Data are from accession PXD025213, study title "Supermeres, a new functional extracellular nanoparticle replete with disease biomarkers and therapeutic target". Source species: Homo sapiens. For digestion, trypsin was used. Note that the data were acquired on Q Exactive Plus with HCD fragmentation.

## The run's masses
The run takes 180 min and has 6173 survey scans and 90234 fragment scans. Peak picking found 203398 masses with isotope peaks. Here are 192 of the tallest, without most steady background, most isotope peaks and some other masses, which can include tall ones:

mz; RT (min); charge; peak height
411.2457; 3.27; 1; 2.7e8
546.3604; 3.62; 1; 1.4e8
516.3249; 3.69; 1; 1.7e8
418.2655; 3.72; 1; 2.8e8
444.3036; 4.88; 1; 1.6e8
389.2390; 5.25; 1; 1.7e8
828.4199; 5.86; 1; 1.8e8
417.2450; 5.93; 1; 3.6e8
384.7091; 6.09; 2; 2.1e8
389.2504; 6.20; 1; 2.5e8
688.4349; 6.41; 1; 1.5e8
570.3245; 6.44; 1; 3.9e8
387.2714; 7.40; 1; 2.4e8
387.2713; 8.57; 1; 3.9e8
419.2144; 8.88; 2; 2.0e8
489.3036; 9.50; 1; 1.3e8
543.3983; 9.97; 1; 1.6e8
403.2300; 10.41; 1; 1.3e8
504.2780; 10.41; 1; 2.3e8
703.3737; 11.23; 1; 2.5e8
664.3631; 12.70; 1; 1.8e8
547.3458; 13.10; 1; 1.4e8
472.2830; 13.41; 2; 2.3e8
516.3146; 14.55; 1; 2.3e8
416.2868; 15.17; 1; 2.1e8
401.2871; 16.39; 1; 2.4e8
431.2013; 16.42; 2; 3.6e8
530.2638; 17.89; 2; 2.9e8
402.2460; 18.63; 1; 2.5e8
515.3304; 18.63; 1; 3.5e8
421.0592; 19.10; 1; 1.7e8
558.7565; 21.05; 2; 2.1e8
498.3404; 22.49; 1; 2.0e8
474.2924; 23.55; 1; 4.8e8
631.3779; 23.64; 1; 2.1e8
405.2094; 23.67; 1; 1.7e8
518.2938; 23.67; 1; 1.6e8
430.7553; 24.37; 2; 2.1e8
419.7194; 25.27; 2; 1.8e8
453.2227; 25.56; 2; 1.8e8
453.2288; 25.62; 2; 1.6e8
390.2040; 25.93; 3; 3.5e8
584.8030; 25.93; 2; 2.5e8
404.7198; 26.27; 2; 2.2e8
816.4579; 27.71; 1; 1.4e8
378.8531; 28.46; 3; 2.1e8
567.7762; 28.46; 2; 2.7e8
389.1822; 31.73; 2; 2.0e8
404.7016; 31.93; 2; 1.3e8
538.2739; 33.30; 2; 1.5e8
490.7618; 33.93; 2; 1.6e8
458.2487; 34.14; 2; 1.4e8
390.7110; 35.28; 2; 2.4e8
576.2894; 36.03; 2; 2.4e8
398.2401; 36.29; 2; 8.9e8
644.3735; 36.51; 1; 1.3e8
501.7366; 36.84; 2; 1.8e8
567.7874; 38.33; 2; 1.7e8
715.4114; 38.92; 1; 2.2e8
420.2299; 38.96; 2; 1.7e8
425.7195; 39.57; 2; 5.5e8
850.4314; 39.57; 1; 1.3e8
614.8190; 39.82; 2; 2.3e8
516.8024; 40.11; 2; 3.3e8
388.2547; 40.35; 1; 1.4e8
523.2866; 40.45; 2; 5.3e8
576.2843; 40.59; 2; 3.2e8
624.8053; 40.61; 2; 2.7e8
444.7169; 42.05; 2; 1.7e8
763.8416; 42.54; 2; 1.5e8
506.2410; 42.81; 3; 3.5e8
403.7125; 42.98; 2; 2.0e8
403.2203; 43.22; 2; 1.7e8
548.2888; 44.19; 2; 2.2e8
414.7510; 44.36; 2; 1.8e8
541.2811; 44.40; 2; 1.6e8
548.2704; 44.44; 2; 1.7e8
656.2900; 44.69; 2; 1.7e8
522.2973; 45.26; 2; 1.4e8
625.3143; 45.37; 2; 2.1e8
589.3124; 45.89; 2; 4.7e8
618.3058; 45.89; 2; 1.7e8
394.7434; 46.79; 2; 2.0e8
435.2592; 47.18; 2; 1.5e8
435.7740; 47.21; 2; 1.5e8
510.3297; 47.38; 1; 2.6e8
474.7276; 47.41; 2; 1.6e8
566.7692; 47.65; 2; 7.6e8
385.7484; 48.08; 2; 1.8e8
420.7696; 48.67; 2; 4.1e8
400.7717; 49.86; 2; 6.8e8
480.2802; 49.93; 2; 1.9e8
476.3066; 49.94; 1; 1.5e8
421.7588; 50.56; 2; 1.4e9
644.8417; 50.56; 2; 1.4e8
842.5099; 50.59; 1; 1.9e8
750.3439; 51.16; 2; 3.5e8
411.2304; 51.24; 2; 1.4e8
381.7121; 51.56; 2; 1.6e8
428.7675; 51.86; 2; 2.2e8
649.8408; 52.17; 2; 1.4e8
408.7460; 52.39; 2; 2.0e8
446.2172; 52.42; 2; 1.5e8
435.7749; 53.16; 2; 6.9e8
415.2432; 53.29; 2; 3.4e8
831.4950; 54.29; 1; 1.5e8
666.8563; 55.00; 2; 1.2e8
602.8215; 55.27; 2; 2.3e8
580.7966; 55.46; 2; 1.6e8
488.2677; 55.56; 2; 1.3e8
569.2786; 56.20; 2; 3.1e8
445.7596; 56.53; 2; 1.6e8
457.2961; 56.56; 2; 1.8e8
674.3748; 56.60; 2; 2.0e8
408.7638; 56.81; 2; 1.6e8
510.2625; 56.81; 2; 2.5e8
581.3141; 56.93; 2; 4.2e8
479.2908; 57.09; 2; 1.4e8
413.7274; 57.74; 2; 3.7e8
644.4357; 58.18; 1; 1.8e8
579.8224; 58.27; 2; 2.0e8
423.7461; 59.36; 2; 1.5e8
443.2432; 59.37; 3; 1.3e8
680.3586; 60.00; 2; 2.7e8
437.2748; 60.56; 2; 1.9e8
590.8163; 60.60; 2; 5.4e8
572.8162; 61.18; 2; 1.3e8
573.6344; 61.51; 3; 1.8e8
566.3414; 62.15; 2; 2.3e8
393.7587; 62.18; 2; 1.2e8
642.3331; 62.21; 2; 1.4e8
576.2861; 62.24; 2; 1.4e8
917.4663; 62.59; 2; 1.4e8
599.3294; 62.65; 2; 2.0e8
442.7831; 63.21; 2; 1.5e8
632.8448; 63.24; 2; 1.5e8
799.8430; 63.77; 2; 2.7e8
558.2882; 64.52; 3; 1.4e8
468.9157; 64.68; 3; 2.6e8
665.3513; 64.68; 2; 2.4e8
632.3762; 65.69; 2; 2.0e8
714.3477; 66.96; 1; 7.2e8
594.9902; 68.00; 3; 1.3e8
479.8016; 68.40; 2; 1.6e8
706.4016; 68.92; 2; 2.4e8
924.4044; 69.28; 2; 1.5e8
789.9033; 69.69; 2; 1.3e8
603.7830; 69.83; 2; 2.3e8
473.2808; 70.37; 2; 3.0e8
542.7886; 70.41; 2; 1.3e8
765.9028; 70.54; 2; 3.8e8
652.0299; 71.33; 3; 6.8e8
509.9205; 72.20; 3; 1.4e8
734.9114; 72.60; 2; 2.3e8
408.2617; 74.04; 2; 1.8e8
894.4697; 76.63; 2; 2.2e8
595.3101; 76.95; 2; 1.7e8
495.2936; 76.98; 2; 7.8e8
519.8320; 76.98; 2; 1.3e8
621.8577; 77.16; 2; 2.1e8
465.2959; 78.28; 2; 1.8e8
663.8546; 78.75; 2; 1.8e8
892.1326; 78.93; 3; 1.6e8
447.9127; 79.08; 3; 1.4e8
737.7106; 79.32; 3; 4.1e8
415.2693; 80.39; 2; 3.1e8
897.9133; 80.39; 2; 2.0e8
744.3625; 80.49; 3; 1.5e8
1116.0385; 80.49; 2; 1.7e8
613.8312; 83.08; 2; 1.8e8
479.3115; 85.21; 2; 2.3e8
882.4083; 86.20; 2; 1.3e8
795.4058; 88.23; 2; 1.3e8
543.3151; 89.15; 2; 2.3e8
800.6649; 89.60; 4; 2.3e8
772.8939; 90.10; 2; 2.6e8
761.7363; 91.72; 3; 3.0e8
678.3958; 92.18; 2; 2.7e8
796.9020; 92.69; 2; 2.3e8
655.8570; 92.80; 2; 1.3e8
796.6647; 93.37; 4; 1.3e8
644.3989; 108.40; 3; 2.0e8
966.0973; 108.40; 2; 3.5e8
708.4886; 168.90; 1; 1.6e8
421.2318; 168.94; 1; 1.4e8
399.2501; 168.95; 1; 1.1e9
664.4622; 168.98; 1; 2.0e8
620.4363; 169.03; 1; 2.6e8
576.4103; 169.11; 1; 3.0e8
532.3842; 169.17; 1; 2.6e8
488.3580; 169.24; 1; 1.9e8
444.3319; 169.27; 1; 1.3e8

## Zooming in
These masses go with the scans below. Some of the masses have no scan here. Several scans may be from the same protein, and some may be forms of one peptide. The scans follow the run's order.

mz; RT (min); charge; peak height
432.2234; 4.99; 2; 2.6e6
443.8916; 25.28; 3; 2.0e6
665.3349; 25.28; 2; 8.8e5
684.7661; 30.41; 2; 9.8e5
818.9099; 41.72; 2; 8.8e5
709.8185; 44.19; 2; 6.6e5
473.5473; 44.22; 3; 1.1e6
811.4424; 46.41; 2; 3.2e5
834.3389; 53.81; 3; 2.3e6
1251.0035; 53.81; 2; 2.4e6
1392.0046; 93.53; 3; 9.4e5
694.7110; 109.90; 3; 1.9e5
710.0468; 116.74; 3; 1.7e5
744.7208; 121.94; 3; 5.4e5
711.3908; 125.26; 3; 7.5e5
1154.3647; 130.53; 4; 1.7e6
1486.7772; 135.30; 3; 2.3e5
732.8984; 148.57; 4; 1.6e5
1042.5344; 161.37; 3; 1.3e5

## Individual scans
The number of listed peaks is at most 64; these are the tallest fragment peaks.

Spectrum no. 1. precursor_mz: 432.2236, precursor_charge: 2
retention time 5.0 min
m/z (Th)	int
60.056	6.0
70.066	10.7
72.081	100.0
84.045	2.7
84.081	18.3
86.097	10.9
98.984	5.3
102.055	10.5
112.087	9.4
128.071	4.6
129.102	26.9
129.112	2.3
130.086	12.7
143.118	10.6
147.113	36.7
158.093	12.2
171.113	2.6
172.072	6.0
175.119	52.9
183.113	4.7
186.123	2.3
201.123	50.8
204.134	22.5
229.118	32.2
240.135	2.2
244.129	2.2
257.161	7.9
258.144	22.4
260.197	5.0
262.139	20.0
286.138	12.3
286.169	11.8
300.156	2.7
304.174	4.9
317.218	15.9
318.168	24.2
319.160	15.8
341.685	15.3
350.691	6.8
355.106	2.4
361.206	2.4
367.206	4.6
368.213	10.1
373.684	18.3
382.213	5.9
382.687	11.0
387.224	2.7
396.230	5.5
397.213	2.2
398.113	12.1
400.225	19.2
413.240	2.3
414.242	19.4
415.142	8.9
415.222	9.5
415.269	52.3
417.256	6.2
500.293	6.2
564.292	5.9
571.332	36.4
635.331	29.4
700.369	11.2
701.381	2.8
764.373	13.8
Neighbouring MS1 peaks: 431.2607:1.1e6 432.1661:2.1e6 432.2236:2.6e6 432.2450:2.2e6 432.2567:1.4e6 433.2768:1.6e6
Peptide matches:
* VEAM[Oxidation]NKR (confident, 99%)
Source protein: X-ray repair cross-complementing protein 6 (XRCC6, P12956)
Peak labels: 72.081 -> imm. V, 175.119 -> y1, 201.123 -> a2, 571.332 -> y5-CH4SO, 229.118 -> b2, 635.331 -> y5, 318.168 -> y5 2+, 400.225 -> y3-NH3, 373.684 -> y6-H2O 2+, 84.081 -> imm. K-NH3, 764.373 -> y6, 158.093 -> y1-NH3, 286.169 -> y5-CH4SO 2+, 700.369 -> y6-CH4SO, 382.687 -> y6 2+, 102.055 -> imm. E, 112.087 -> imm. R-NH3, 350.691 -> y6-CH4SO 2+, 500.293 -> y4-CH4SO, 417.256 -> y3, 564.292 -> y4, 84.045 -> imm. E-H2O, 300.156 -> b3, 129.112 -> imm. R

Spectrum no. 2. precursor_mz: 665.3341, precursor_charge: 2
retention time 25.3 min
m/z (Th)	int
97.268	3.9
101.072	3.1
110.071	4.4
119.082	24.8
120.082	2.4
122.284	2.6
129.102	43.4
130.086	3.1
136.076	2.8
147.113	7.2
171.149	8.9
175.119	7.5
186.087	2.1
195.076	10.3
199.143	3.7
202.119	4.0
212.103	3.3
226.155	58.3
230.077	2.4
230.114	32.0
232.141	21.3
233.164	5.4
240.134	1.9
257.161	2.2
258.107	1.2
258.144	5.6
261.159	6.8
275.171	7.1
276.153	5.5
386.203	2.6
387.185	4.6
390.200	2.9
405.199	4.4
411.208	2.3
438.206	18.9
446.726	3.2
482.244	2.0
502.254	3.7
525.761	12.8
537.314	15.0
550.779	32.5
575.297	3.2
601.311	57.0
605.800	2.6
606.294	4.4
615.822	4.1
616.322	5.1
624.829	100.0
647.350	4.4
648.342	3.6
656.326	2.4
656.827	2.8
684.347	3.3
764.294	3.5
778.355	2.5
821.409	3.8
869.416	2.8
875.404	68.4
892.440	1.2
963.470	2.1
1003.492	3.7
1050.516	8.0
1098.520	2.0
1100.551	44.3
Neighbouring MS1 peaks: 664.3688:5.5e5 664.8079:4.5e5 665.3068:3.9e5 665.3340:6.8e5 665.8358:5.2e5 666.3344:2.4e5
Peptide matches:
* TQPKPIC[Carbamidomethyl]ASDGR (confident, 99%)
Source protein: SPARC-related modular calcium-binding protein 1 (SMOC1, Q9H4F8)
Peak labels: 875.404 -> y8, 1100.551 -> y10, 550.779 -> y10 2+, 230.114 -> b2, 232.141 -> y2, 438.206 -> y8 2+, 175.119 -> y1, 606.294 -> y11-NH3 2+, 202.119 -> a2, 1003.492 -> y9, 502.254 -> y9 2+, 212.103 -> b2-H2O, 101.072 -> imm. Q, 656.827 -> parent-H2O 2+ 13C, 605.800 -> y11-H2O 2+, 778.355 -> y7, 656.326 -> parent-H2O 2+, 1098.520 -> b10

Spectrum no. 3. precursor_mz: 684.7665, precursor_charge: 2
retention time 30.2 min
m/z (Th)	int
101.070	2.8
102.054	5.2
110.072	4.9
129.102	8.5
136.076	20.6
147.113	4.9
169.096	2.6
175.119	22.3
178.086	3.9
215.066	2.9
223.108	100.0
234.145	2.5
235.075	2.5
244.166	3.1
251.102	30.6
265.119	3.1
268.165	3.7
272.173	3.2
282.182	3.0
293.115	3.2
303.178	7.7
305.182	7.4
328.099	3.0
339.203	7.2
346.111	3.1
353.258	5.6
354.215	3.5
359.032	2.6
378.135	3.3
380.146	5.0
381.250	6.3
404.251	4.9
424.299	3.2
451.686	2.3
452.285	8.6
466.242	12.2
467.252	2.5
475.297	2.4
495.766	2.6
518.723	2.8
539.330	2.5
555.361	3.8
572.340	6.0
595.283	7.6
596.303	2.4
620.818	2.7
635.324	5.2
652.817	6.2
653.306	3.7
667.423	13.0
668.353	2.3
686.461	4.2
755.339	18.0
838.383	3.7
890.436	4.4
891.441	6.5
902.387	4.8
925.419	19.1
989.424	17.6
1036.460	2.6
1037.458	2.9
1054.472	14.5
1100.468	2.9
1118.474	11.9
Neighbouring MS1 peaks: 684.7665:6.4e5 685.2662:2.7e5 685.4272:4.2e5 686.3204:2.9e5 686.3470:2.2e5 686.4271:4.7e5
Peptide matches:
* SYESM[Oxidation]C[Carbamidomethyl]EYQR (confident, 99%)
Source protein: SPARC-related modular calcium-binding protein 1 (SMOC1, Q9H4F8)
Peak labels: 223.108 -> a2, 251.102 -> b2, 175.119 -> y1, 136.076 -> imm. Y, 466.242 -> y3, 303.178 -> y2, 595.283 -> y4, 102.054 -> imm. E, 380.146 -> b3, 293.115 -> YE internal, 265.119 -> YE-CO internal, 101.070 -> imm. Q, 235.075 -> SM[Oxidation] internal

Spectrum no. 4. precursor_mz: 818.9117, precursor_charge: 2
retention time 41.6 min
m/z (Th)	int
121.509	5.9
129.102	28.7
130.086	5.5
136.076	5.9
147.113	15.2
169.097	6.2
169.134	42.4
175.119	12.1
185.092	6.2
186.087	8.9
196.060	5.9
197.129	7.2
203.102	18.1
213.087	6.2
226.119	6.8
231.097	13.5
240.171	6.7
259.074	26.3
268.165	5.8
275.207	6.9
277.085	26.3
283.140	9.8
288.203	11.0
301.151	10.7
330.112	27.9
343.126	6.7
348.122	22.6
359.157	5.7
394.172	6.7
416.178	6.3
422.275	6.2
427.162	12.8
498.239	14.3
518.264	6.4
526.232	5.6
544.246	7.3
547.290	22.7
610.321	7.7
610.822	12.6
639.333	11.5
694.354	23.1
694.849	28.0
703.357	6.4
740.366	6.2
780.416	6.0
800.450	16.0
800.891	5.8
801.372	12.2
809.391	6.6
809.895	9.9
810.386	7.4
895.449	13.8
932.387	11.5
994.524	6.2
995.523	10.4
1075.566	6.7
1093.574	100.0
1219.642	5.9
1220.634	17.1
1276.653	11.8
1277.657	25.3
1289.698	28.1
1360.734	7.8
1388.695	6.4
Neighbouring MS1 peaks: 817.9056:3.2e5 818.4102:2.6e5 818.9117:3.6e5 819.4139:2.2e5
Peptide matches:
* EM[Oxidation]APVPGTTTTTTSVK (fairly confident, 90%)
Source protein: E3 ubiquitin-protein ligase BRE1B (RNF40, O75150)
Peak labels: 1093.574 -> y11, 129.102 -> y1-H2O, 1289.698 -> y13, 330.112 -> b3-H2O, 259.074 -> b2-H2O, 277.085 -> b2, 547.290 -> y11 2+, 348.122 -> b3, 147.113 -> y1, 427.162 -> b4-H2O, 809.895 -> parent-H2O 2+, 1360.734 -> y14, 544.246 -> b5, 1075.566 -> y11-H2O, 213.087 -> b2-CH4SO, 268.165 -> APV internal, 526.232 -> b5-H2O, 130.086 -> y1-NH3

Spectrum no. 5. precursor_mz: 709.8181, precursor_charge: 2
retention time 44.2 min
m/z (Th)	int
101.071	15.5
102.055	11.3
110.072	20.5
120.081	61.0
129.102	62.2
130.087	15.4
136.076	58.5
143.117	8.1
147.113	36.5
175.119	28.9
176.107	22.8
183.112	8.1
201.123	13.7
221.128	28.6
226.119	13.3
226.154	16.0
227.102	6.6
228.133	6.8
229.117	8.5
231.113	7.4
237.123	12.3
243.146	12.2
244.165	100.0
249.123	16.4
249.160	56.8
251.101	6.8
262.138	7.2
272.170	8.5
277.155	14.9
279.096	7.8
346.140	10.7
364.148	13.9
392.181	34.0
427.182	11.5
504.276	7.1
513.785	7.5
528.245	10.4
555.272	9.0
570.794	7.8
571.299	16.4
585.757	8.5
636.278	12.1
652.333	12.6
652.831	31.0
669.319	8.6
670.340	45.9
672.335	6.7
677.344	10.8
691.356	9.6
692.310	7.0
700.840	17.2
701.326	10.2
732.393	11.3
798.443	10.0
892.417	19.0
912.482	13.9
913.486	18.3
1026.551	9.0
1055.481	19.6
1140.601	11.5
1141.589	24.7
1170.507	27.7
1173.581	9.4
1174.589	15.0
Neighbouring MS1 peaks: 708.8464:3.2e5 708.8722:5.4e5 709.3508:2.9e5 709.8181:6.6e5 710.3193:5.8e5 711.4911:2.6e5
Peptide matches:
* FTDYC[Carbamidomethyl]DLNKDK (confident, 99%)
Source protein: SPARC-related modular calcium-binding protein 1 (SMOC1, Q9H4F8)
Peak labels: 129.102 -> y1-H2O, 120.081 -> imm. F, 136.076 -> imm. Y, 147.113 -> y1, 221.128 -> a2, 1170.507 -> y9, 1055.481 -> y8, 892.417 -> y7, 249.123 -> b2, 130.087 -> y1-NH3, 364.148 -> b3, 636.278 -> y10 2+, 732.393 -> y6, 346.140 -> b3-H2O, 528.245 -> y8 2+, 585.757 -> y9 2+, 231.113 -> b2-H2O, 262.138 -> y2, 504.276 -> y4

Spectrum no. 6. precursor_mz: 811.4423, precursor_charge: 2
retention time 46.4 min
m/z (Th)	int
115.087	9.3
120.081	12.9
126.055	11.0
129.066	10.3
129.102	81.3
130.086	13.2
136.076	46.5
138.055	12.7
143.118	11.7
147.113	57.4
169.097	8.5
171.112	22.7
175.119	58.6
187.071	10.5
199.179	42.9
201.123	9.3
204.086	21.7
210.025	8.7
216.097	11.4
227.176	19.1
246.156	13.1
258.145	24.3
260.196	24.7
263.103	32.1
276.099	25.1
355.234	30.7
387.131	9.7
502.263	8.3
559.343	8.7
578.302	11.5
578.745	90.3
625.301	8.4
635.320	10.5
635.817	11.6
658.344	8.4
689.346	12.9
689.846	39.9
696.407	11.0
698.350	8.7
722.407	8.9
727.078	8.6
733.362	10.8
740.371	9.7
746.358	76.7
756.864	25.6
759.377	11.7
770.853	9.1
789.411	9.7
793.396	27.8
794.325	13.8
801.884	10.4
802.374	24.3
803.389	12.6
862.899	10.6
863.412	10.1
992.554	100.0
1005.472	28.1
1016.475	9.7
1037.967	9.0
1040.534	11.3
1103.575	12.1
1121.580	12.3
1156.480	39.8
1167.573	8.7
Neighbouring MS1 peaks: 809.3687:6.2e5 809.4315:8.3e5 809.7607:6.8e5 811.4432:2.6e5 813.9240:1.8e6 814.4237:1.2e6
Peptide matches:
* LLQM[Oxidation]QPAQHGEIIK (confident, 99%)
Source protein: AP-3 complex subunit beta-1 (AP3B1, O00203) (or a close relative)
Peak labels: 992.554 -> y9, 129.102 -> y1-H2O, 147.113 -> y1, 199.179 -> a2, 689.846 -> y12-NH3 2+, 355.234 -> b3, 260.196 -> y2, 227.176 -> b2, 130.086 -> y1-NH3, 689.346 -> y12-H2O 2+, 1103.575 -> y10-NH3, 696.407 -> y6, 559.343 -> y5, 698.350 -> y12 2+, 625.301 -> b11 2+, 502.263 -> b4

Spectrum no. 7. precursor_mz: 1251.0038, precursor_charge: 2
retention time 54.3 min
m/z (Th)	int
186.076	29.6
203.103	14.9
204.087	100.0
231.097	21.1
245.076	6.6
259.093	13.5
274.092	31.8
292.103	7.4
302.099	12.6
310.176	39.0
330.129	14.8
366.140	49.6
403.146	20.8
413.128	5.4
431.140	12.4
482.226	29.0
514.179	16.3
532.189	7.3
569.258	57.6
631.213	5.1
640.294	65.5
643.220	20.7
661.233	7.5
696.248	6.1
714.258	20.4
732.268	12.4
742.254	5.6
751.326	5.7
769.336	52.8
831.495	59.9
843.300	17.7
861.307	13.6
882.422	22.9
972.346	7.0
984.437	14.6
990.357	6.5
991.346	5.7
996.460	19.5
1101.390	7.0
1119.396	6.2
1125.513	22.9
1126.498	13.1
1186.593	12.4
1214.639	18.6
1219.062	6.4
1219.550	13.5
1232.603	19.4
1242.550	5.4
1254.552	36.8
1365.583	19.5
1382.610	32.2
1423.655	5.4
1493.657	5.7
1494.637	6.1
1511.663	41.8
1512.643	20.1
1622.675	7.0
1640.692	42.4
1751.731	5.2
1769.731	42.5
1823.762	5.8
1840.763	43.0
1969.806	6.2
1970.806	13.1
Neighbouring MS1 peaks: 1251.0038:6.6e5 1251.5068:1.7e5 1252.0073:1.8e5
Peptide matches:
* TEGDEEAEEEQEENLEASGDYK (confident, 99%)
Source protein: X-ray repair cross-complementing protein 6 (XRCC6, P12956)
Peak labels: 640.294 -> y6, 569.258 -> y5, 769.336 -> y7, 1840.763 -> y16, 1769.731 -> y15, 1640.692 -> y14, 1511.663 -> y13, 310.176 -> y2, 1254.552 -> y11, 1382.610 -> y12, 482.226 -> y4, 882.422 -> y8, 1125.513 -> y10, 231.097 -> b2, 403.146 -> b4, 643.220 -> b6-H2O, 714.258 -> b7-H2O, 1365.583 -> y12-NH3, 996.460 -> y9, 843.300 -> b8-H2O, 514.179 -> b5-H2O, 203.103 -> a2, 330.129 -> EEA internal, 861.307 -> b8, 259.093 -> EE internal, 1970.806 -> y17 13C, 302.099 -> EGD internal, 732.268 -> b7, 431.140 -> EGDE internal, 661.233 -> b6, 532.189 -> b5, 972.346 -> b9-H2O, 1101.390 -> b10-H2O, 1622.675 -> y14-H2O, 245.076 -> DE internal, 990.357 -> b9, 1119.396 -> b10, 1969.806 -> y17, 1494.637 -> y13-NH3, 1823.762 -> y16-NH3, 751.326 -> y7-H2O, 1493.657 -> y13-H2O, 1751.731 -> y15-H2O

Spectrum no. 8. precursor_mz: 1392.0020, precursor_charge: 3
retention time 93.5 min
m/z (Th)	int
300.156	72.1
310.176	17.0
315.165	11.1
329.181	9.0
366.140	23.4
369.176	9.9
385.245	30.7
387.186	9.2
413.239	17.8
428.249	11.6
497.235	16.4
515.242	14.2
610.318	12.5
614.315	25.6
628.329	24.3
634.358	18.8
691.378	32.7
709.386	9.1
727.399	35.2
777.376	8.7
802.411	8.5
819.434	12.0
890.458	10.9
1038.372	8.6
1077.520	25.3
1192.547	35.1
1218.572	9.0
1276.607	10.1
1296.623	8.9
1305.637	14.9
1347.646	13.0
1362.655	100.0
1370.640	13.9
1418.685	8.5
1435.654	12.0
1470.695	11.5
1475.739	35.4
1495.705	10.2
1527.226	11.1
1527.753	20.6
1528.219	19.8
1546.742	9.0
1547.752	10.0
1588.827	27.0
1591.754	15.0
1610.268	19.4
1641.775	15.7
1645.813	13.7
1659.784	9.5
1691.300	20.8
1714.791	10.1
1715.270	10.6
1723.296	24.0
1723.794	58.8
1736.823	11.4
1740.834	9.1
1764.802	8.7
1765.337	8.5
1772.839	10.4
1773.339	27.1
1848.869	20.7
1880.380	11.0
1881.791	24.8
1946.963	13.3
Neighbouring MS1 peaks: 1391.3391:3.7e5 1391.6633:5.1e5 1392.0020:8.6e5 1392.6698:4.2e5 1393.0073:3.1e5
Peptide matches:
* M[Oxidation]MGRFSGSELPSSLLSTSHETTVYFHSDHSQNRPGFK picked at isotope +3 (doubtful, 30%)
* MM[Oxidation]GRFSGSELPSSLLSTSHETTVYFHSDHSQNRPGFK picked at isotope +3 (doubtful, 25%)
* AADPSPLEGLQELQC[Carbamidomethyl]AALLEAGGPEATGQAHSTQGGAREER picked at isotope +1 (doubtful, 5%)
Source protein: CUB and sushi domain-containing protein 2 (CSMD2, Q7Z408), if the peptide is right
Peak labels, taking the likeliest candidate: 1723.794 -> y31 2+ 13C, 1723.296 -> y31 2+, 1591.754 -> b15-H2O, 1946.963 -> y35 2+, 1714.791 -> y31-NH3 2+

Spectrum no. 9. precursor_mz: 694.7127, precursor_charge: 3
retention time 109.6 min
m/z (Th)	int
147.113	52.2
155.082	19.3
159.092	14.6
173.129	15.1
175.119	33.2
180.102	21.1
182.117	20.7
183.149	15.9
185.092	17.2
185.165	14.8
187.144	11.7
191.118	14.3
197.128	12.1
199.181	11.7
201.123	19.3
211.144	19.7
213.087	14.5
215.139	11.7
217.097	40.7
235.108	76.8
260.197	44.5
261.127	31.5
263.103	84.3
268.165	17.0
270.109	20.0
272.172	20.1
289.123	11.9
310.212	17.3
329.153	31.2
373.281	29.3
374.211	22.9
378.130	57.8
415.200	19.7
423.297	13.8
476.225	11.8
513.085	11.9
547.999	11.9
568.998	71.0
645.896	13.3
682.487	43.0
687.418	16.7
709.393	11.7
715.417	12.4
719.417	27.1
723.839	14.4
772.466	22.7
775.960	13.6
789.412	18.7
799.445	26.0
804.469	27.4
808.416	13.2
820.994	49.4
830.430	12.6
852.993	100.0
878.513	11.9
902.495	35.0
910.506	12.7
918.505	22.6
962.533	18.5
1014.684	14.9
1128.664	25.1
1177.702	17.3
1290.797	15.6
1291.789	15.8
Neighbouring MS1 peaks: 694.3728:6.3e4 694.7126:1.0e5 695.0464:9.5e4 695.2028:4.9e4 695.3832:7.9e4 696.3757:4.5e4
Peptide matches:
* FDDPGLM[Oxidation]LM[Dioxidation]GFKPLVLLK (fairly confident, 90%)
Source protein: X-ray repair cross-complementing protein 6 (XRCC6, P12956)
Peak labels: 852.993 -> y15 2+, 263.103 -> b2, 235.108 -> a2, 568.998 -> y15 3+, 378.130 -> b3, 147.113 -> y1, 820.994 -> y15-CH4SO 2+, 260.197 -> y2, 682.487 -> y6, 261.127 -> LM[Oxidation] internal, 373.281 -> y3, 804.469 -> y14 2+, 719.417 -> y12 2+, 374.211 -> LM[Oxidation]L internal, 772.466 -> y14-CH4SO 2+, 270.109 -> DPG internal, 211.144 -> PL internal, 415.200 -> PGLM[Oxidation] internal, 155.082 -> PG internal, 310.212 -> PLV internal, 1177.702 -> y10, 185.092 -> DP-CO internal, 268.165 -> PGL internal, 687.418 -> y12-CH4SO 2+, 183.149 -> PL-CO internal, 1291.789 -> y11 13C, 1290.797 -> y11, 213.087 -> DP internal, 423.297 -> PLVL internal, 775.960 -> y13 2+, 645.896 -> y11 2+, 910.506 -> y16 2+, 878.513 -> y16-CH4SO 2+, 187.144 -> y3 2+

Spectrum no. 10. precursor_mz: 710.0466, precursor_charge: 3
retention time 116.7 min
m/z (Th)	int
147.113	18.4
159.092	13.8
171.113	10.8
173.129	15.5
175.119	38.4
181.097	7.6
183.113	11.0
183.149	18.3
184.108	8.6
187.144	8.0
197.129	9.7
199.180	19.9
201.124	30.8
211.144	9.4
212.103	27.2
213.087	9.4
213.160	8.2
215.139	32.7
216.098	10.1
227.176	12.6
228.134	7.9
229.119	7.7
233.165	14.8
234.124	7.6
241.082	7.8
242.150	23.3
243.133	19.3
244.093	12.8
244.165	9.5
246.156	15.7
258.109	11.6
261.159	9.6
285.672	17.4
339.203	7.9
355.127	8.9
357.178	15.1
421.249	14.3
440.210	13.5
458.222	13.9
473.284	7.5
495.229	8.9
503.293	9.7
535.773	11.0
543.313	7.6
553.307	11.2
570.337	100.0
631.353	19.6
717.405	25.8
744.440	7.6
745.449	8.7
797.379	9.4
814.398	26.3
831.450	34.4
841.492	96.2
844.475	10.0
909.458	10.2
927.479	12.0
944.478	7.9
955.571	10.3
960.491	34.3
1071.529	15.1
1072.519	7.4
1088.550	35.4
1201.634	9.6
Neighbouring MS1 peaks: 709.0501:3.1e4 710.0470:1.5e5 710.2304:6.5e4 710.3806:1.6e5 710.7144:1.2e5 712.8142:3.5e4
Peptide matches:
* LENTLQDIIQENFPNLAR (confident, 99%)
Source protein: LINE-1 retrotransposable element ORF1 protein (L1RE1, Q9UN81)
Peak labels: 570.337 -> y5, 175.119 -> y1, 1088.550 -> y9, 831.450 -> y7, 960.491 -> y8, 215.139 -> a2, 201.124 -> DI-CO internal, 212.103 -> PN internal, 814.398 -> b7, 717.405 -> y6, 242.150 -> LQ internal, 199.180 -> II-CO internal, 243.133 -> b2, 285.672 -> y5 2+, 246.156 -> y2, 357.178 -> b3, 1071.529 -> y9-NH3, 458.222 -> b4, 440.210 -> b4-H2O, 244.093 -> EN internal, 227.176 -> II internal, 927.479 -> b8, 258.109 -> QE internal, 535.773 -> y9-H2O 2+, 216.098 -> NT internal, 1201.634 -> y10, 184.108 -> PN-CO internal, 228.134 -> NL internal, 229.119 -> DI internal, 473.284 -> y4

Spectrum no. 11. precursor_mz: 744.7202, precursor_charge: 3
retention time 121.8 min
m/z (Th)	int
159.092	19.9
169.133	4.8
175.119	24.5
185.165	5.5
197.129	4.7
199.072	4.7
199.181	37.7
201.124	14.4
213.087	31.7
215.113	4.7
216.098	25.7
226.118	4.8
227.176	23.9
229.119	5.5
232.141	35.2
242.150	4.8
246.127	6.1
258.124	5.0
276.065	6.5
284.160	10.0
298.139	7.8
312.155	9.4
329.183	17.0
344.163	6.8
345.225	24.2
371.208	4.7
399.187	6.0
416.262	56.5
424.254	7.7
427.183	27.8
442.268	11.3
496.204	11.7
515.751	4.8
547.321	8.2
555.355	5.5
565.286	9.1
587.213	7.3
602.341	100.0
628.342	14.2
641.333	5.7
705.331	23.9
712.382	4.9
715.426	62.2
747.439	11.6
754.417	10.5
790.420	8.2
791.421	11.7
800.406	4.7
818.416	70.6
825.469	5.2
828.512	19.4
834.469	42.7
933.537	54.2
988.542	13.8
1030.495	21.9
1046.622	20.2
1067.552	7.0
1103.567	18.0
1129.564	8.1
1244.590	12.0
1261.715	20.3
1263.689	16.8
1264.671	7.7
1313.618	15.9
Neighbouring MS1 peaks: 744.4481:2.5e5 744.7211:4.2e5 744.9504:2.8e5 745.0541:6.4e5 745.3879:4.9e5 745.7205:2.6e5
Peptide matches:
* LPVM[Oxidation]TM[Oxidation]IPDVDC[Carbamidomethyl]LLWAIGR (confident, 99%)
Source protein: Glutathione reductase, mitochondrial (GSR, P00390)
Peak labels: 602.341 -> y5, 818.416 -> b7, 715.426 -> y6, 416.262 -> y4, 232.141 -> y2, 213.087 -> PD internal, 427.183 -> PDVD internal, 175.119 -> y1, 345.225 -> y3, 705.331 -> b6, 1030.495 -> b9, 159.092 -> imm. W, 828.512 -> y7, 1103.567 -> y9, 988.542 -> y8, 1244.590 -> b11, 754.417 -> b7-CH4SO, 312.155 -> PDV internal, 790.420 -> a7, 1129.564 -> b10, 587.213 -> PDVDC[Carbamidomethyl] internal, 344.163 -> PVM[Oxidation] internal, 276.065 -> DC[Carbamidomethyl] internal, 641.333 -> b6-CH4SO, 258.124 -> WA internal, 169.133 -> PV-CO internal, 242.150 -> AIG internal, 197.129 -> PV internal, 800.406 -> b7-H2O, 371.208 -> LWA internal, 215.113 -> y2-NH3
Apparently also in the isolation window: LISQIVSSITASLR [z=2] - 227.176 -> b2, 442.268 -> b4, 547.321 -> y5, 747.439 -> y7, 834.469 -> y8, 933.537 -> y9, 1046.622 -> y10, 1261.715 -> y12

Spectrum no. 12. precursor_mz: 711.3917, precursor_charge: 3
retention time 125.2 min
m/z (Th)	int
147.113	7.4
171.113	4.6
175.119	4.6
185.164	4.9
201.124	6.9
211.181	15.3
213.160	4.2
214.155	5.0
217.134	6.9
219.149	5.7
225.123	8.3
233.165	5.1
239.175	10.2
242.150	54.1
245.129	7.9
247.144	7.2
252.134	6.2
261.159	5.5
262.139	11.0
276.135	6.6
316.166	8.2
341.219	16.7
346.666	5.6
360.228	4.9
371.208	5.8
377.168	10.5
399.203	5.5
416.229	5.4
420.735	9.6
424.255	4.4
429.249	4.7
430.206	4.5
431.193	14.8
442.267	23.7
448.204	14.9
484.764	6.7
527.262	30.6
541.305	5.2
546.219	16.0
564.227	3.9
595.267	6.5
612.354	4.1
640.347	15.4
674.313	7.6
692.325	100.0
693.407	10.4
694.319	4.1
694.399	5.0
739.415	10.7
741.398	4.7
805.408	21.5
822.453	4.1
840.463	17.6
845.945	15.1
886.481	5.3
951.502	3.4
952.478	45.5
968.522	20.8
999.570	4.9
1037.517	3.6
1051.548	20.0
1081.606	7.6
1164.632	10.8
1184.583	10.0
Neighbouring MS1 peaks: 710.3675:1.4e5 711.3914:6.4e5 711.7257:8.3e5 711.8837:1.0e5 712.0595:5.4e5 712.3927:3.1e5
Peptide matches:
* IQVTPPGFQLVFLPFADDK (confident, 99%)
Source protein: X-ray repair cross-complementing protein 6 (XRCC6, P12956)
Peak labels: 692.325 -> y6, 242.150 -> b2, 952.478 -> y8, 527.262 -> PPGFQ internal, 442.267 -> b4, 805.408 -> y7, 968.522 -> b9, 1051.548 -> y9, 840.463 -> b8, 341.219 -> b3, 546.219 -> PFADD internal, 640.347 -> PPGFQL internal, 845.945 -> y15 2+, 448.204 -> y4, 431.193 -> PFAD internal, 262.139 -> y2, 1164.632 -> y10, 377.168 -> y3, 225.123 -> b2-NH3, 316.166 -> PFA internal, 245.129 -> PF internal, 1081.606 -> b10, 674.313 -> y6-H2O, 147.113 -> y1, 247.144 -> VF internal, 201.124 -> VT internal, 217.134 -> PF-CO internal, 276.135 -> FQ internal, 595.267 -> y5, 252.134 -> PPG internal, 219.149 -> VF-CO internal, 346.666 -> y6 2+, 399.203 -> PPGF internal, 261.159 -> FL internal, 233.165 -> FL-CO internal, 214.155 -> a2, 360.228 -> LVF internal, 185.164 -> LV-CO internal, 429.249 -> LPFA internal, 430.206 -> PGFQ internal, 424.255 -> b4-H2O, 213.160 -> LV internal, 822.453 -> b8-H2O, 951.502 -> b9-NH3

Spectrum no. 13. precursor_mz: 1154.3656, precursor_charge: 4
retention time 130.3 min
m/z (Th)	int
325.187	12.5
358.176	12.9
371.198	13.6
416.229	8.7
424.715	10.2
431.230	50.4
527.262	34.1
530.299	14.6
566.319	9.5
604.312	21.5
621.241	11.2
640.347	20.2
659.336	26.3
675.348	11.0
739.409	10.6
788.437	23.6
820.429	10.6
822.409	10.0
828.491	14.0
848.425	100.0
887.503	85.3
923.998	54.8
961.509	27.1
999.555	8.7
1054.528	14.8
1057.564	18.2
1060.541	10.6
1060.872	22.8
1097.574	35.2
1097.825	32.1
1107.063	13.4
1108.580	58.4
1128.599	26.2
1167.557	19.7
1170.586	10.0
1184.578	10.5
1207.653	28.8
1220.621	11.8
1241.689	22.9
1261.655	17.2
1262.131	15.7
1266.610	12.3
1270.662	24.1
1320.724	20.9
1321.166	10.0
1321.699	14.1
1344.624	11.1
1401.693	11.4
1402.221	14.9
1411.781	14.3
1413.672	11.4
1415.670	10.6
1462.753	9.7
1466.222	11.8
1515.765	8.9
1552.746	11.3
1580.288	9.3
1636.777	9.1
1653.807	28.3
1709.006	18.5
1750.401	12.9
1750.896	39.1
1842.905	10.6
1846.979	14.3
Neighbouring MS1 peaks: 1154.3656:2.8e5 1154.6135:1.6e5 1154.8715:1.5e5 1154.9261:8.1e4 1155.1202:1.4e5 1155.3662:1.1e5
Peptide matches:
* NIPPYFVALVPQEEELDDQKIQVTPPGFQLVFLPFADDKR picked at isotope +1 (tentative, 60%)
* NIPPYFVALVPQ[Deamidated]EEELDDQKIQVTPPGFQLVFLPFADDKR (doubtful, 10%)
* NIPPYFVALVPQEEELDDQ[Deamidated]KIQVTPPGFQLVFLPFADDKR (doubtful, 10%)
Source protein: X-ray repair cross-complementing protein 6 (XRCC6, P12956), if the peptide is right
Peak labels, taking the likeliest candidate: 848.425 -> y7, 1108.580 -> y9, 923.998 -> y16 2+, 1750.896 -> y30 2+ 13C, 527.262 -> PPGFQ internal, 1207.653 -> y10, 961.509 -> y8, 604.312 -> y5, 1320.724 -> y11, 640.347 -> PPGFQL internal, 1261.655 -> y33 3+, 1846.979 -> y16, 1321.699 -> y23-NH3 2+, 1750.401 -> y30 2+, 358.176 -> PPY internal, 325.187 -> b3, 675.348 -> PPYFVA internal, 424.715 -> y7 2+, 1462.753 -> y38 3+

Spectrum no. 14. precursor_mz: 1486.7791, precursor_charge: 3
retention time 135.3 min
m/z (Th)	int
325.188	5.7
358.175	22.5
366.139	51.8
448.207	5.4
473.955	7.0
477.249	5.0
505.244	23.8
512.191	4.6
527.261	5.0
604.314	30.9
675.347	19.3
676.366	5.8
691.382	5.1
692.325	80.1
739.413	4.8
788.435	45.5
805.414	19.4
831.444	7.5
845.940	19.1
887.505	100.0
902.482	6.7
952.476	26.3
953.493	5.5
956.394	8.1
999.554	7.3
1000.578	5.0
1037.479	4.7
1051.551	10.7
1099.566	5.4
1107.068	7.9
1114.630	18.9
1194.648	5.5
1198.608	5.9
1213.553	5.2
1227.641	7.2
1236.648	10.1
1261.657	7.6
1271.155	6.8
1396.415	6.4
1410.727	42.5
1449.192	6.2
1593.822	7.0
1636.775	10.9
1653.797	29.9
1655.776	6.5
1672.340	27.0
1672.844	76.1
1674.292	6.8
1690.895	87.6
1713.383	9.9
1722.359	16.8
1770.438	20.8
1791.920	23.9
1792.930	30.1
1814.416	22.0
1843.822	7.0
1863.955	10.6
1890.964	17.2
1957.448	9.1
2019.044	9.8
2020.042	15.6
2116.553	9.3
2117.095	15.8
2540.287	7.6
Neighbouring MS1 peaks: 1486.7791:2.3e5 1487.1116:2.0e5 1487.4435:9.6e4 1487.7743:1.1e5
Against scan 12, this peptide measures about 2326.16 Da heavier. Recurring here: scan 12's y4, y6, y7, y8, y9 and y15 2+.
Peptide matches:
* NIPPYFVALVPQEEELDDQKIQ[Deamidated]VTPPGFQLVFLPFADDK (tentative, 60%)
* NIPPYFVALVPQ[Deamidated]EEELDDQKIQVTPPGFQLVFLPFADDK (doubtful, 20%)
* NIPPYFVALVPQEEELDDQ[Deamidated]KIQVTPPGFQLVFLPFADDK (doubtful, 5%)
Localization is not certain.
Source protein: X-ray repair cross-complementing protein 6 (XRCC6, P12956)
Peak labels, taking the likeliest candidate: 1690.895 -> y15, 692.325 -> y6, 1672.844 -> y29 2+, 604.314 -> PPYFV internal, 1792.930 -> y16 13C, 952.476 -> y8, 1791.920 -> y16, 505.244 -> PPYF internal, 358.175 -> PPY internal, 1814.416 -> y32 2+, 805.414 -> y7, 675.347 -> PPYFVA internal, 845.940 -> y15 2+, 1114.630 -> b10, 1890.964 -> y17, 1722.359 -> y30 2+, 2020.042 -> y18, 1051.551 -> y9, 1863.955 -> y33 2+, 1713.383 -> y30-H2O 2+, 2019.044 -> y35 2+, 831.444 -> b7, 1593.822 -> y14, 902.482 -> b8, 325.188 -> b3, 1194.648 -> b11-NH3, 448.207 -> y4, 691.382 -> PYFVAL internal, 527.261 -> PPGFQ internal

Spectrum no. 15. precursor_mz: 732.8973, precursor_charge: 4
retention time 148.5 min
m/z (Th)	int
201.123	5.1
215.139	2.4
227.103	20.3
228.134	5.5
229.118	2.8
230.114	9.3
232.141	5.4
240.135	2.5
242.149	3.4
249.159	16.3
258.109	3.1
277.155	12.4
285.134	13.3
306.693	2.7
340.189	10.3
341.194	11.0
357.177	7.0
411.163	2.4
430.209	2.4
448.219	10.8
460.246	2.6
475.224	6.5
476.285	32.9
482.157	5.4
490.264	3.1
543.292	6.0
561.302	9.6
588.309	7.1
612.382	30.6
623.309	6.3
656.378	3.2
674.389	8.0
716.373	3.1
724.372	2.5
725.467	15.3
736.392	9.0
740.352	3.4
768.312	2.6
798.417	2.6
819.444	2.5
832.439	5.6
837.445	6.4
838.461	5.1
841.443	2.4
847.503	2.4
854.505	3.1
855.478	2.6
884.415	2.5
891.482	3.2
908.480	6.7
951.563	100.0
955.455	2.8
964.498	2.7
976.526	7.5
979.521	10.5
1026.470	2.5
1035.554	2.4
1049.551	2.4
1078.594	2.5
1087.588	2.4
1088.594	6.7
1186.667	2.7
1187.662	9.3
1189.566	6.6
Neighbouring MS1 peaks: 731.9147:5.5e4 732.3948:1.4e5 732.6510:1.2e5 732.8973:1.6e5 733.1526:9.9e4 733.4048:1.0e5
Peptide matches:
* TGAFALLYAAVQEVEAGN[Deamidated]GIPELPQLVR picked at isotope +1 (leaning, 75%)
* TGAFALLYAAVQEVEAGNGIPELPQLVR picked at isotope +2 (doubtful, 10%)
Deamidation and a 13C precursor both add about 1 Da.
Source protein: Tyrosine-protein phosphatase non-receptor type 23 (PTPN23, Q9H3S7)
Peak labels, taking the likeliest candidate: 951.563 -> y8, 476.285 -> y8 2+, 612.382 -> y5, 227.103 -> PE internal, 249.159 -> LY-CO internal, 725.467 -> y6, 277.155 -> LY internal, 448.219 -> b5, 979.521 -> b10, 340.189 -> IPE internal, 561.302 -> b6, 230.114 -> b3, 674.389 -> b7, 976.526 -> parent 3+, 357.177 -> VQE internal, 908.480 -> b9, 837.445 -> b8, 543.292 -> b6-H2O, 228.134 -> VQ internal, 201.123 -> EV-CO internal, 242.149 -> QL internal, 656.378 -> b7-H2O, 258.109 -> QE internal, 854.505 -> y7, 229.118 -> EV internal, 306.693 -> y5 2+, 1078.594 -> b11, 819.444 -> b8-H2O, 430.209 -> b5-H2O

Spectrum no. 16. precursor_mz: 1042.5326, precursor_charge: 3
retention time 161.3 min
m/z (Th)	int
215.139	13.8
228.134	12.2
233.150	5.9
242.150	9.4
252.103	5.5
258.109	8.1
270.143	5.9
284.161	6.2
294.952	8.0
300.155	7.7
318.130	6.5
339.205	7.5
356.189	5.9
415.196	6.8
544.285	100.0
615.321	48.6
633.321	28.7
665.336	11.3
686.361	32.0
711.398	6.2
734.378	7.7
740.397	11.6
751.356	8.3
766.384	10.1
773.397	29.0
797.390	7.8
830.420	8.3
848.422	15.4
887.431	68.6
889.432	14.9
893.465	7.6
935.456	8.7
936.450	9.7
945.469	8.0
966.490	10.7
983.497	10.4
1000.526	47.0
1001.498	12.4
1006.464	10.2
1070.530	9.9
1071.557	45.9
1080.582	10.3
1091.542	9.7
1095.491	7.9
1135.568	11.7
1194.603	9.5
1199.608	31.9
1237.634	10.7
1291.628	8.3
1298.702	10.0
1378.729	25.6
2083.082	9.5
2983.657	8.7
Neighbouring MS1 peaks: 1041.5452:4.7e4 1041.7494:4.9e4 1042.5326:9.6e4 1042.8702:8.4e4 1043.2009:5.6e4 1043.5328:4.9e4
Peptide matches:
* KM[Oxidation]EFITSLLDALTTDMVQAINSAAPTGGGR picked at isotope +1 (confident, 99%)
Source protein: SPARC-related modular calcium-binding protein 1 (SMOC1, Q9H4F8)
Peak labels: 544.285 -> y6, 887.431 -> y10, 615.321 -> y7, 1000.526 -> y11, 1071.557 -> y12, 686.361 -> y8, 1199.608 -> y13, 773.397 -> y9, 633.321 -> b11 2+, 1378.729 -> b12, 848.422 -> b15 2+, 215.139 -> IT internal, 228.134 -> VQ internal, 740.397 -> b13 2+, 665.336 -> b5, 966.490 -> b8, 983.497 -> y11-NH3, 766.384 -> b6, 1298.702 -> y14, 1194.603 -> b10, 300.155 -> LDA internal, 318.130 -> TTD internal, 270.143 -> APT internal

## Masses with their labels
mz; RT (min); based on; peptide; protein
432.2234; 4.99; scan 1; VEAM[Oxidation]NKR; XRCC6
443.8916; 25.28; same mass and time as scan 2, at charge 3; TQPKPIC[Carbamidomethyl]ASDGR; SMOC1
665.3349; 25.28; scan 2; TQPKPIC[Carbamidomethyl]ASDGR; SMOC1
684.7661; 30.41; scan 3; SYESM[Oxidation]C[Carbamidomethyl]EYQR; SMOC1
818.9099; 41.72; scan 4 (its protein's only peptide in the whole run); EM[Oxidation]APVPGTTTTTTSVK; RNF40 (rests on one peptide)
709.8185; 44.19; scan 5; FTDYC[Carbamidomethyl]DLNKDK; SMOC1
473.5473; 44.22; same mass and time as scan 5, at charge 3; FTDYC[Carbamidomethyl]DLNKDK; SMOC1
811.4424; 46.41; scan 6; LLQM[Oxidation]QPAQHGEIIK; AP3B1 (or a close relative)
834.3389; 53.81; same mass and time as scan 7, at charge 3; TEGDEEAEEEQEENLEASGDYK; XRCC6
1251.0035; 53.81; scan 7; TEGDEEAEEEQEENLEASGDYK; XRCC6
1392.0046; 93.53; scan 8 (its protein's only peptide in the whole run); M[Oxidation]MGRFSGSELPSSLLSTSHETTVYFHSDHSQNRPGFK picked at isotope +3 (only a guess); CSMD2, if the peptide is right (rests on one peptide)
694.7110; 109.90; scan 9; FDDPGLM[Oxidation]LM[Dioxidation]GFKPLVLLK; XRCC6
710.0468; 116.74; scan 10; LENTLQDIIQENFPNLAR; L1RE1
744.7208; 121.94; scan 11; LPVM[Oxidation]TM[Oxidation]IPDVDC[Carbamidomethyl]LLWAIGR; GSR
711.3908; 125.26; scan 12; IQVTPPGFQLVFLPFADDK; XRCC6
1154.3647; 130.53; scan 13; NIPPYFVALVPQEEELDDQKIQVTPPGFQLVFLPFADDKR picked at isotope +1 (uncertain); XRCC6, if the peptide is right
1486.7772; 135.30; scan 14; NIPPYFVALVPQEEELDDQKIQ[Deamidated]VTPPGFQLVFLPFADDK (site uncertain); XRCC6
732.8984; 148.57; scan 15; TGAFALLYAAVQEVEAGN[Deamidated]GIPELPQLVR picked at isotope +1 (uncertain); PTPN23
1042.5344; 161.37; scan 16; KM[Oxidation]EFITSLLDALTTDMVQAINSAAPTGGGR picked at isotope +1; SMOC1

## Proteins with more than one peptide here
- Scans 1, 7, 9, 12 and 14: 5 peptides of X-ray repair cross-complementing protein 6 (XRCC6, P12956). These scans cover residues 10-31, 340-357, 405-443 and 511-517 of its 609 residues. Scan 13 may belong here too.
- Scans 2, 3, 5 and 16: 4 peptides of SPARC-related modular calcium-binding protein 1 (SMOC1, Q9H4F8). These scans cover residues 50-71, 320-349 and 404-414 of its 434 residues.